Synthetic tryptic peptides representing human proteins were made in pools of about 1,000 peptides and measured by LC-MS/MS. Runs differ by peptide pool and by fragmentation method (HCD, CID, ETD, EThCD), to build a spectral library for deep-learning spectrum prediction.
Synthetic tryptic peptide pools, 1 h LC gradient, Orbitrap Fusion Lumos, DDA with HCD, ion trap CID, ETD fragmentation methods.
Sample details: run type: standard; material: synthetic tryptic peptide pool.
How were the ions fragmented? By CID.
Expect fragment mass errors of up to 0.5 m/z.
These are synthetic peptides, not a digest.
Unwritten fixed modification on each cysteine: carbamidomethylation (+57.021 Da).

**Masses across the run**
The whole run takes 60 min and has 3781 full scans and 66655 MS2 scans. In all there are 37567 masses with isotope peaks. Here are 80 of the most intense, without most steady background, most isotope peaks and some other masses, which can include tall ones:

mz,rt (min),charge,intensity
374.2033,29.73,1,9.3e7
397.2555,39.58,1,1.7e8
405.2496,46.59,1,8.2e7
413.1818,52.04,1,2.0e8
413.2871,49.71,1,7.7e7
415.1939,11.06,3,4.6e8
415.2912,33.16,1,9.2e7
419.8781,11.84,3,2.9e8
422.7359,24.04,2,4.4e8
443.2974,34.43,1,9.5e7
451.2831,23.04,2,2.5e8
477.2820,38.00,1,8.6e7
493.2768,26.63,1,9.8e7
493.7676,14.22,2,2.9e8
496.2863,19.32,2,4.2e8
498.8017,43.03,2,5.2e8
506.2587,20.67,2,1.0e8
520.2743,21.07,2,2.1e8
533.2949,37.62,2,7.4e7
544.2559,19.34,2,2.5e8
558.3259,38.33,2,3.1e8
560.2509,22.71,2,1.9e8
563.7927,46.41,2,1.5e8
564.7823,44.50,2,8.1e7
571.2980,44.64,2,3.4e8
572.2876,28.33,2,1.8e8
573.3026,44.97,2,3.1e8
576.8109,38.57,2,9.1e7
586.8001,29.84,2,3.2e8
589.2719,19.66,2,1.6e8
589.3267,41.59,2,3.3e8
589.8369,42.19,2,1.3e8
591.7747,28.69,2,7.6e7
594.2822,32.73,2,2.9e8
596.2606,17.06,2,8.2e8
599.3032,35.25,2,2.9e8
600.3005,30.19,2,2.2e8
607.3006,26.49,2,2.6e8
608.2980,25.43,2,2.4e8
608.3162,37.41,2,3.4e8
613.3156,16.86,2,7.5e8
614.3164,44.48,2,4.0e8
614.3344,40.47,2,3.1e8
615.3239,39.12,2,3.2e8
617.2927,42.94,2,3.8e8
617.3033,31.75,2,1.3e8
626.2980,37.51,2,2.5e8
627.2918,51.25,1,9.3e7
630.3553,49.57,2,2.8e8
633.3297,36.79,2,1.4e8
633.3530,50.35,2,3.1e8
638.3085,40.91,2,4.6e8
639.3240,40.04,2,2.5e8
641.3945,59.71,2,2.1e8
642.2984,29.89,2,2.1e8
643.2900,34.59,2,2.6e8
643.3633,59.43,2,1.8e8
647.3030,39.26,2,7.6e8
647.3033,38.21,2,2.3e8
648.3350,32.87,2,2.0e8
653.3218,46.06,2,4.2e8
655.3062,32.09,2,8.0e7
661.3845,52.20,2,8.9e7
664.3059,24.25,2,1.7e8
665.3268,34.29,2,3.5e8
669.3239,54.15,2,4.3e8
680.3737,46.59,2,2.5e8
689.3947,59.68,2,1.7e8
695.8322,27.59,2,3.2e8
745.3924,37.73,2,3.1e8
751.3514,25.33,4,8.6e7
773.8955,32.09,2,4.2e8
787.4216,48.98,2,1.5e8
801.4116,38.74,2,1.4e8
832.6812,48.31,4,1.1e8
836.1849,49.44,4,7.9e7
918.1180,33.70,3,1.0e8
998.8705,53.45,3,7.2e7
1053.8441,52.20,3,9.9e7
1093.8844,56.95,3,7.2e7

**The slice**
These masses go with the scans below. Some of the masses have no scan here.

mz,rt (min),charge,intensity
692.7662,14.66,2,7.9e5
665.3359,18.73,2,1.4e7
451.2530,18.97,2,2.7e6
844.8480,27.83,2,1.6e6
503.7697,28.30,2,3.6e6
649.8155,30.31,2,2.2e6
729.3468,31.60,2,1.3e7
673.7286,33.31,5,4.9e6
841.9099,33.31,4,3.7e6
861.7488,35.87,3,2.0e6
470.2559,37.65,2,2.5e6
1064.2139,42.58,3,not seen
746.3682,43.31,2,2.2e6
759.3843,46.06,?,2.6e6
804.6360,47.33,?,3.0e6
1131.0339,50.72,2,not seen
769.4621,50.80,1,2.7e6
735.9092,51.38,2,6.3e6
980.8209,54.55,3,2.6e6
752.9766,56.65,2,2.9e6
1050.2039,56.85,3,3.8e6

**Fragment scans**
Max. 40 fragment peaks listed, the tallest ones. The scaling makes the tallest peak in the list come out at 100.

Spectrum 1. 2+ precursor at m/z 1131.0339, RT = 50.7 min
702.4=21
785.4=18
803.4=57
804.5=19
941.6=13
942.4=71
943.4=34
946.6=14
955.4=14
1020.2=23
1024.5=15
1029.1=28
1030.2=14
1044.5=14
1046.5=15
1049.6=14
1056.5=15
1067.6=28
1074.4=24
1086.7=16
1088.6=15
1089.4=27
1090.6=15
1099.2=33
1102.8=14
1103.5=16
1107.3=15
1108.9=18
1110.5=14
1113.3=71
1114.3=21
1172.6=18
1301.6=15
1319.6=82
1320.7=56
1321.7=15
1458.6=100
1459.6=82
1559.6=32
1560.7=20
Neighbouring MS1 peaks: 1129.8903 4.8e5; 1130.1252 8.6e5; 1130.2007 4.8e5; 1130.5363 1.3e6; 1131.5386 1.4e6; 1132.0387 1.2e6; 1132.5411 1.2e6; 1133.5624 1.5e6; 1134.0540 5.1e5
Hits:
1. LKESLMTPGSGAFPYQSDFW: 0.90
Ions assigned:
- 942.4: y7
- 1089.4: y8
- 1458.6: y13
- 1559.6: y14
- 1074.4: y19++
- 702.4: b6
- 803.4: b7
- 1044.5: b10
- 1172.6: b12
- 1319.6: b13
- 955.4: b18++
- 1029.1: b19++
- 785.4: b7-H2O
- 1301.6: b13-H2O
- 804.5: b7 M+1
- 943.4: y7 M+1
- 1090.6: y8 M+1
- 1320.7: b13 M+1
- 1459.6: y13 M+1
- 1560.7: y14 M+1

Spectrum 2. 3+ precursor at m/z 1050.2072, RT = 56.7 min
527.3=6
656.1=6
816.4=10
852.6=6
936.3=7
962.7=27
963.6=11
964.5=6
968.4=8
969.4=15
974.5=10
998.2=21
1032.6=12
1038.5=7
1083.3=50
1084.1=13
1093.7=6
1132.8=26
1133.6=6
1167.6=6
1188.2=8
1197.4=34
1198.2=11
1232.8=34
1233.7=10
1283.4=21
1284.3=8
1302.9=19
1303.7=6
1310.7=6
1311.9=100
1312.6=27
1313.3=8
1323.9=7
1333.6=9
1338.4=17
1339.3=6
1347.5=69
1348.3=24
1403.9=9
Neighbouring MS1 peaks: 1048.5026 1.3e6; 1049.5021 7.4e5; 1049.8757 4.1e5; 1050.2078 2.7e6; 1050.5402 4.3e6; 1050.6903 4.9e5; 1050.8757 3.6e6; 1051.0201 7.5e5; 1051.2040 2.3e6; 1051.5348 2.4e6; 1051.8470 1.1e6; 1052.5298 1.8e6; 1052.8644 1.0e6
Hits:
1. DLNLAGTAEVGLAGYFMDHTVAFRDLPVR: 0.90
Ions assigned:
- 1310.7: y11
- 656.1: y11++
- 852.6: y14++
- 962.7: y16++
- 998.2: y17++
- 1083.3: y19++
- 1132.8: y20++
- 1197.4: y21++
- 1232.8: y22++
- 1283.4: y23++
- 1311.9: y24++
- 1347.5: y25++
- 1403.9: y26++
- 936.3: y26+++
- 974.5: y27+++
- 527.3: b5
- 1333.6: b25++
- 1188.2: y21-H2O++
- 1302.9: y24-H2O++
- 1338.4: y25-H2O++

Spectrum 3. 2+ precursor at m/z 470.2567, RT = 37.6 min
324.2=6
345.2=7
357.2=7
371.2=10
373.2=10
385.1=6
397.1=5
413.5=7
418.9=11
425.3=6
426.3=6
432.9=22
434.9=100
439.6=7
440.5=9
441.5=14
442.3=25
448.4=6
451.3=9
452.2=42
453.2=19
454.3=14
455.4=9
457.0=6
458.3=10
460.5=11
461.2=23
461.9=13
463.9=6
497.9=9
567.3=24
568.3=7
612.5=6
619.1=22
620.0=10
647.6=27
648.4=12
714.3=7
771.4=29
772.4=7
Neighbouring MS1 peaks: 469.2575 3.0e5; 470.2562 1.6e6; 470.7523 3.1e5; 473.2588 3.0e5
Hits:
1. APGFLQLHG: 0.99
Ions assigned:
- 567.3: y5
- 714.3: y6
- 771.4: y7
- 434.9: y8++
- 373.2: b4
- 345.2: a4
- 461.2: precursor-H2O++
- 568.3: y5 M+1
- 772.4: y7 M+1

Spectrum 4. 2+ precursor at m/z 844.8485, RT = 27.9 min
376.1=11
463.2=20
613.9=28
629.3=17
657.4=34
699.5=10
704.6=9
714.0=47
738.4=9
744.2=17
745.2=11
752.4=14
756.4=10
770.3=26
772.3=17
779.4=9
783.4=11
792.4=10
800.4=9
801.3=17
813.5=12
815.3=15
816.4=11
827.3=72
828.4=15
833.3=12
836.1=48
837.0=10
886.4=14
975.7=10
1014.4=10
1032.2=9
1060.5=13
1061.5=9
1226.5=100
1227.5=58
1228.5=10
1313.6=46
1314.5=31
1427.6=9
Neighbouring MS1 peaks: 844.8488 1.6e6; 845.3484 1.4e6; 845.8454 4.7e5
Hits:
1. MMLSPDQAADSDHPSS: 0.99
Ions assigned:
- 629.3: y6
- 744.2: y7
- 815.3: y8
- 886.4: y9
- 1014.4: y10
- 1226.5: y12
- 613.9: y12++
- 1313.6: y13
- 657.4: y13++
- 714.0: y14++
- 779.4: y15++
- 376.1: b3
- 463.2: b4
- 1060.5: b10
- 792.4: b15++
- 770.3: y15-H2O++
- 836.1: precursor-H2O++
- 1061.5: b10 M+1
- 1227.5: y12 M+1
- 1314.5: y13 M+1

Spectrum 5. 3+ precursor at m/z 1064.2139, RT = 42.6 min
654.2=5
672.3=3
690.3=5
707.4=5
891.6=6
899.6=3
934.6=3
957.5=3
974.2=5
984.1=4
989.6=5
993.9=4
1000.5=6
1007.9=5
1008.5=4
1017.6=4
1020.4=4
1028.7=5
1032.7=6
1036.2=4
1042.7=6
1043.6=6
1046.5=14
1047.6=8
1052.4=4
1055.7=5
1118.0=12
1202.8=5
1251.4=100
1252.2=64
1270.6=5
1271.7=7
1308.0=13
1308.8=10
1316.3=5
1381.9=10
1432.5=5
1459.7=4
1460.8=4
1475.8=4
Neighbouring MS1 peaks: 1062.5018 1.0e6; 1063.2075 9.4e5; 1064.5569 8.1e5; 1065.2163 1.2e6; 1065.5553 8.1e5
Hits:
1. AVASTFIPGLNPQNPHYIPGYTGHCPLLR: 0.60
Ions assigned:
- 1270.6: y11
- 1118.0: y19++
- 1202.8: y21++
- 1251.4: y22++
- 1308.0: y23++
- 690.3: b7
- 957.5: b10
- 672.3: b7-H2O

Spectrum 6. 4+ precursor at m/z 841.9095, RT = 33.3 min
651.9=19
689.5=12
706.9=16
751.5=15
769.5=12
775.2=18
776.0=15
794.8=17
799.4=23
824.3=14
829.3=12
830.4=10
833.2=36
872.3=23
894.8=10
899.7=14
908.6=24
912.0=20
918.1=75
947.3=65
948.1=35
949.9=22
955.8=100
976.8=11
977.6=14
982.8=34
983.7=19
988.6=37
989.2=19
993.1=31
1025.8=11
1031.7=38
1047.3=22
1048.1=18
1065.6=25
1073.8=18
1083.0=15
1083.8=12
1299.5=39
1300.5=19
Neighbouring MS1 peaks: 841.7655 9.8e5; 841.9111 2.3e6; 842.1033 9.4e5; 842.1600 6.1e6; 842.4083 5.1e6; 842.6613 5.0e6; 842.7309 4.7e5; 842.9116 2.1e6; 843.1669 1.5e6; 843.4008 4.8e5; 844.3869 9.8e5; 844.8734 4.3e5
Hits:
1. GNTEVIHTGTLQRLASHHIGECCFQEIEK: 0.90
Ions assigned:
- 1299.5: y10
- 706.9: y11++
- 872.3: y22+++
- 918.1: y23+++
- 955.8: y24+++
- 988.6: y25+++
- 1031.7: y26+++
- 908.6: b17++
- 651.9: b18+++
- 993.1: b26+++
- 1073.8: b28+++
- 751.5: b7 or b21+++
- 1300.5: y10 M+1

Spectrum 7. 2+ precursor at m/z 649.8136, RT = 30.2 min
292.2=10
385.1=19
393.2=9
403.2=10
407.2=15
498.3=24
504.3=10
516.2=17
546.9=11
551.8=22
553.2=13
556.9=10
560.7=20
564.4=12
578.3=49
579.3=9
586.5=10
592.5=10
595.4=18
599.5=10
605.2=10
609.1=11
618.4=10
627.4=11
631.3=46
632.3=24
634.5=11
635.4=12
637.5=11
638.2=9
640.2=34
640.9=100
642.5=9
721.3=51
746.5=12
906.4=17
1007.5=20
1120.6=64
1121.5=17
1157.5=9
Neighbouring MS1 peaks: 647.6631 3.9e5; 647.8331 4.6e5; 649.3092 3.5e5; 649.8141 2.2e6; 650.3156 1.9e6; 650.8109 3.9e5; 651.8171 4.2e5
Hits:
1. VVHELPACTLC: 0.99
Ions assigned:
- 292.2: y2
- 393.2: y3
- 553.2: y4
- 721.3: y6
- 578.3: b5
- 746.5: b7
- 906.4: b8
- 1007.5: b9
- 504.3: b9++
- 1120.6: b10
- 640.9: precursor-H2O++
- 579.3: b5 M+1
- 1121.5: b10 M+1

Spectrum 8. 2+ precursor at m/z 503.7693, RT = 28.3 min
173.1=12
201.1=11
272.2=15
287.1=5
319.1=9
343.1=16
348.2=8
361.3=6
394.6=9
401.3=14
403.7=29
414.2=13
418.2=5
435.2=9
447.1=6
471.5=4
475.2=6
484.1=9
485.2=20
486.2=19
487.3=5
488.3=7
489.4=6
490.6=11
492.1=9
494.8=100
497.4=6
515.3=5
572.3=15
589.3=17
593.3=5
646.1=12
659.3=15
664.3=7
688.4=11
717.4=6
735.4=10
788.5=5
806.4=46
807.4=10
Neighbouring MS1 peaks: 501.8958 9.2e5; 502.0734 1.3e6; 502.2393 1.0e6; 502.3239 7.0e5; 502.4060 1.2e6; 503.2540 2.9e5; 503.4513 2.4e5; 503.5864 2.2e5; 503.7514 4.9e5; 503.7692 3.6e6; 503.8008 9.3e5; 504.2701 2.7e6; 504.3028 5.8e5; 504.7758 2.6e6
Hits:
1. SIFSGTAAPR: 0.99
Ions assigned:
- 272.2: y2
- 343.1: y3
- 414.2: y4
- 515.3: y5
- 572.3: y6
- 659.3: y7
- 806.4: y8
- 403.7: y8++
- 201.1: b2
- 348.2: b3
- 435.2: b4
- 593.3: b6
- 664.3: b7
- 735.4: b8
- 497.4: y5-H2O
- 788.5: y8-H2O
- 418.2: b4-NH3
- 475.2: b5-NH3
- 717.4: b8-H2O
- 173.1: a2
- 494.8: precursor-H2O++
- 807.4: y8 M+1

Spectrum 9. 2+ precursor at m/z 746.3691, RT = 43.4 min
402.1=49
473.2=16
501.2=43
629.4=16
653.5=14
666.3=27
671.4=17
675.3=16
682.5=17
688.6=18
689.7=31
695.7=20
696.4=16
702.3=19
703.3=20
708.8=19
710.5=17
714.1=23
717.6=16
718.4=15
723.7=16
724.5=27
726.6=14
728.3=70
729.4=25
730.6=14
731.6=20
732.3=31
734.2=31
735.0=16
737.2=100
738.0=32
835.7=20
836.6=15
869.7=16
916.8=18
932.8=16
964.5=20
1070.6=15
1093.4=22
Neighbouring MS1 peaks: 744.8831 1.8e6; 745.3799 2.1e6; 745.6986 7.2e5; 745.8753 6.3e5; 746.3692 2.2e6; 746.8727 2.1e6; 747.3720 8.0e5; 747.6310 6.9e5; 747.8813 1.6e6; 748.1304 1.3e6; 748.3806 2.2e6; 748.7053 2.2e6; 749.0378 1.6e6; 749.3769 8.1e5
Hits:
1. TPSIENALEDFQK: 0.65
Ions assigned:
- 666.3: y5
- 964.5: y8
- 1093.4: y9
- 1070.6: b10
- 737.2: precursor-H2O++

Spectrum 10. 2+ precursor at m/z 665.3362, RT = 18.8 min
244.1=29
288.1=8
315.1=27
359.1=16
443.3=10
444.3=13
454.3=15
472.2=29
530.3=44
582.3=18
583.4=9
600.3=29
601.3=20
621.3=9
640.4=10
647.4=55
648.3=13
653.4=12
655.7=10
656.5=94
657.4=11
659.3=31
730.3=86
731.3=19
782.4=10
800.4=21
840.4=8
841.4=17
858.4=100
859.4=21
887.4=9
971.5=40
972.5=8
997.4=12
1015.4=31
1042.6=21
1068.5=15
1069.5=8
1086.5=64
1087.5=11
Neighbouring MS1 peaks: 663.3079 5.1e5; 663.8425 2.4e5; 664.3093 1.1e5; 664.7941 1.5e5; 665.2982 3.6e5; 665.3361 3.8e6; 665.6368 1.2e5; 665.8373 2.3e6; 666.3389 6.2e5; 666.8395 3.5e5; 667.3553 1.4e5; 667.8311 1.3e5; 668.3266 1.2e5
Hits:
1. TGEALQAESQAPK: 0.99
Ions assigned:
- 244.1: y2
- 315.1: y3
- 443.3: y4
- 530.3: y5
- 659.3: y6
- 730.3: y7
- 858.4: y8
- 971.5: y9
- 1042.6: y10
- 288.1: b3
- 359.1: b4
- 472.2: b5
- 600.3: b6
- 800.4: b8
- 887.4: b9
- 1015.4: b10
- 1086.5: b11
- 840.4: y8-H2O
- 841.4: y8-NH3
- 454.3: b5-H2O
- 582.3: b6-H2O
- 653.4: b7-H2O
- 782.4: b8-H2O
- 997.4: b10-H2O
- 1068.5: b11-H2O
- 444.3: a5
- 656.5: precursor-H2O++
- 583.4: b6-H2O M+1
- 731.3: y7 M+1
- 859.4: y8 M+1
- 972.5: y9 M+1
- 1087.5: b11 M+1

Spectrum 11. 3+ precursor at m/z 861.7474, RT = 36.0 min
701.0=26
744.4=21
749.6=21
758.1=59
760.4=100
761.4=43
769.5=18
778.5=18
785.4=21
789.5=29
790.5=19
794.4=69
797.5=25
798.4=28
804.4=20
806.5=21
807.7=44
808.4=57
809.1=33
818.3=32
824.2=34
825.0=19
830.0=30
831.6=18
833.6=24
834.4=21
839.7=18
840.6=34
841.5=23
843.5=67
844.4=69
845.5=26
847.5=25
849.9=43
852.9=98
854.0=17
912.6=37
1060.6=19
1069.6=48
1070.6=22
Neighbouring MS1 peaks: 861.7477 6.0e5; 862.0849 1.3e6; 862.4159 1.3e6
Hits:
1. LPASGECQWHYANPLVPSSSSPAK: 0.60
Ions assigned:
- 760.4: y8
- 1069.6: y11
- 824.2: y23+++
- 843.5: b8
- 758.1: b13++
- 806.5: b14++
- 912.6: b16++
- 797.5: b14-H2O++
- 761.4: y8 M+1
- 1070.6: y11 M+1

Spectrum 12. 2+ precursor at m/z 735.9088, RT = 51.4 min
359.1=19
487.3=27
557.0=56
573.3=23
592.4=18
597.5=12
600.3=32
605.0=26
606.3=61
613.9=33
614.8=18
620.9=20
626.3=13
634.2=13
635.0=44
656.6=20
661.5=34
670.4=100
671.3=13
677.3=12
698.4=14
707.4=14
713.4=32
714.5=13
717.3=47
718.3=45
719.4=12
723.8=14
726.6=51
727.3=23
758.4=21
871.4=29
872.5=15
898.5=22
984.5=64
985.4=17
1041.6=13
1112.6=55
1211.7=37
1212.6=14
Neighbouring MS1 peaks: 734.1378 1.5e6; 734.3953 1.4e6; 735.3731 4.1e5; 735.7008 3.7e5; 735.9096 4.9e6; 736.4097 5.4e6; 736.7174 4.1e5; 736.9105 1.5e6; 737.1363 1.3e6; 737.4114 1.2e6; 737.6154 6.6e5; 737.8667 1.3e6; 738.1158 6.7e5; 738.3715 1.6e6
Hits:
1. ADRMVGQILGAVGAL: 0.99
Ions assigned:
- 359.1: y4
- 487.3: y6
- 600.3: y7
- 713.4: y8
- 898.5: y10
- 573.3: b5
- 758.4: b7
- 871.4: b8
- 984.5: b9
- 1041.6: b10
- 1112.6: b11
- 557.0: b11++
- 1211.7: b12
- 606.3: b12++
- 635.0: b13++
- 670.4: b14++
- 726.6: precursor-H2O++
- 714.5: y8 M+1
- 872.5: b8 M+1
- 985.4: b9 M+1
- 1212.6: b12 M+1

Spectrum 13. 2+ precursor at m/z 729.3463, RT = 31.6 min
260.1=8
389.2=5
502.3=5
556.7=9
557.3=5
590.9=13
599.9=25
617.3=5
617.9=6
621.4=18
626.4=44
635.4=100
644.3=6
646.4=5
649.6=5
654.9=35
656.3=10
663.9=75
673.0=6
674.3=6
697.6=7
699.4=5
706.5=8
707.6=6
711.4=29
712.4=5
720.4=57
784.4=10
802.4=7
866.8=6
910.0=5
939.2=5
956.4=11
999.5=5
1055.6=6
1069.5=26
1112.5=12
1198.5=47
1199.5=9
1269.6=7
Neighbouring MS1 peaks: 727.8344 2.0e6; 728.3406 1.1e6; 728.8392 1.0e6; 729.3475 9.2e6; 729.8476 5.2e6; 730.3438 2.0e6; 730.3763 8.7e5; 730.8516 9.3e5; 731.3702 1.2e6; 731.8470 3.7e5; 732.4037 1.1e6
Hits:
1. DTEGPRQGDLEAGL: 0.99
Ions assigned:
- 260.1: y3
- 389.2: y4
- 502.3: y5
- 617.3: y6
- 674.3: y7
- 802.4: y8
- 1055.6: y10
- 1112.5: y11
- 556.7: y11++
- 621.4: y12++
- 656.3: b6
- 784.4: b7
- 956.4: b9
- 1069.5: b10
- 1198.5: b11
- 599.9: b11++
- 1269.6: b12
- 635.4: b12++
- 663.9: b13++
- 590.9: b11-H2O++
- 626.4: b12-H2O++
- 654.9: b13-H2O++
- 720.4: precursor-H2O++
- 1199.5: b11 M+1

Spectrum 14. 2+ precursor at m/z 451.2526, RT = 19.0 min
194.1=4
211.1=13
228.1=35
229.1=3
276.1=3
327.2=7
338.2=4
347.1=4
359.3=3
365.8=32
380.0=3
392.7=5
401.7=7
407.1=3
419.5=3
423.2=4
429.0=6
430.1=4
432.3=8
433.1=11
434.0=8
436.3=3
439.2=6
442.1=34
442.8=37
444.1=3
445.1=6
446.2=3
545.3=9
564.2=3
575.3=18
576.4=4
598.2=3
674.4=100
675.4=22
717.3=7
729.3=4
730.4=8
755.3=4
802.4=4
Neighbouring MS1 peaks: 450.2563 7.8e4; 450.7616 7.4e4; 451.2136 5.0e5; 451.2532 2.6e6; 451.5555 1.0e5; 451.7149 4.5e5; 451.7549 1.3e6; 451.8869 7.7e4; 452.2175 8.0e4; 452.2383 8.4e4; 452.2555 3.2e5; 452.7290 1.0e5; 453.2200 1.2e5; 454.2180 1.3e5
Hits:
1. VQVEVAEK: 0.99
Ions assigned:
- 276.1: y2
- 347.1: y3
- 575.3: y5
- 674.4: y6
- 802.4: y7
- 401.7: y7++
- 228.1: b2
- 327.2: b3
- 755.3: b7
- 211.1: b2-NH3
- 439.2: b4-NH3
- 442.1: precursor-H2O++
- 576.4: y5 M+1
- 675.4: y6 M+1

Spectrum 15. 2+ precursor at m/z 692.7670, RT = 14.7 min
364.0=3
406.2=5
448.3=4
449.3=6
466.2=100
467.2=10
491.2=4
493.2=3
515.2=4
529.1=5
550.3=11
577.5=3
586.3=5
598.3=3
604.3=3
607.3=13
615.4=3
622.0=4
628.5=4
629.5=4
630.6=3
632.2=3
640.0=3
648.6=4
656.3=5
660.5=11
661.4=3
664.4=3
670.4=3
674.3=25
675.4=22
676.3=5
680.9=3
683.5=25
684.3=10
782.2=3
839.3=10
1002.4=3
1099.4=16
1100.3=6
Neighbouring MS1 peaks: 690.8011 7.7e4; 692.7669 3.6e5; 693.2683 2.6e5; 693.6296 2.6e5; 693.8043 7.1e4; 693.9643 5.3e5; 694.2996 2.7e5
Hits:
1. GNNPYGCEECGK: 0.99
Ions assigned:
- 364.0: y3
- 493.2: y4
- 782.2: y6
- 839.3: y7
- 1002.4: y8
- 1099.4: y9
- 550.3: y9++
- 607.3: y10++
- 664.4: y11++
- 604.3: y5-H2O
- 529.1: b5-NH3
- 586.3: b6-NH3
- 683.5: precursor-H2O++
- 1100.3: y9 M+1

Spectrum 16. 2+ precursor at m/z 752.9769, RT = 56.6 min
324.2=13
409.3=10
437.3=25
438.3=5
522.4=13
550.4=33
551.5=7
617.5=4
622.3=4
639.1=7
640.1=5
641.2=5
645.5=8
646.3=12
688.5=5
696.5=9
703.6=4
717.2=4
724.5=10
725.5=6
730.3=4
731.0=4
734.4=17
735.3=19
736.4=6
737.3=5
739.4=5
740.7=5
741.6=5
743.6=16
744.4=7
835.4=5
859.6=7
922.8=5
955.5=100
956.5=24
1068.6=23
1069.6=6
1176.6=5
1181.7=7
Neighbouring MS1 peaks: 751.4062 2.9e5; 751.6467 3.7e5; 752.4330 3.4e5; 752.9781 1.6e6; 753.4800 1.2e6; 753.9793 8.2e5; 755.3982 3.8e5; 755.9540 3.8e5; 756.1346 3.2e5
Hits:
1. LPLLLPVLGAGSLNK: 0.90
Ions assigned:
- 646.3: y7
- 955.5: y10
- 1068.6: y11
- 1181.7: y12
- 696.5: y14++
- 324.2: b3
- 437.3: b4
- 550.4: b5
- 859.6: b8
- 409.3: a4
- 522.4: a5
- 438.3: b4 M+1
- 551.5: b5 M+1
- 956.5: y10 M+1
- 1069.6: y11 M+1

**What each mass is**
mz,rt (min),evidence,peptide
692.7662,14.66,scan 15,GNNPYGCEECGK
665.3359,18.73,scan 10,TGEALQAESQAPK
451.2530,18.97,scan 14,VQVEVAEK
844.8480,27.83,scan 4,MMLSPDQAADSDHPSS
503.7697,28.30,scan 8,SIFSGTAAPR
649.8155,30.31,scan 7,VVHELPACTLC
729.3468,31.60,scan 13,DTEGPRQGDLEAGL
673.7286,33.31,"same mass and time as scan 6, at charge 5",GNTEVIHTGTLQRLASHHIGECCFQEIEK
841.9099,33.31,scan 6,GNTEVIHTGTLQRLASHHIGECCFQEIEK
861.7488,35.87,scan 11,LPASGECQWHYANPLVPSSSSPAK (uncertain)
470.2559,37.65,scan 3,APGFLQLHG
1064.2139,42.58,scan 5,AVASTFIPGLNPQNPHYIPGYTGHCPLLR (uncertain)
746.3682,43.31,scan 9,TPSIENALEDFQK (uncertain)
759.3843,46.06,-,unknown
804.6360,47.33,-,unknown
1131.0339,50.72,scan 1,LKESLMTPGSGAFPYQSDFW
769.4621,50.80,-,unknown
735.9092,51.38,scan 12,ADRMVGQILGAVGAL
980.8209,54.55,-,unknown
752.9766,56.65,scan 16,LPLLLPVLGAGSLNK
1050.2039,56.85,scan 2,DLNLAGTAEVGLAGYFMDHTVAFRDLPVR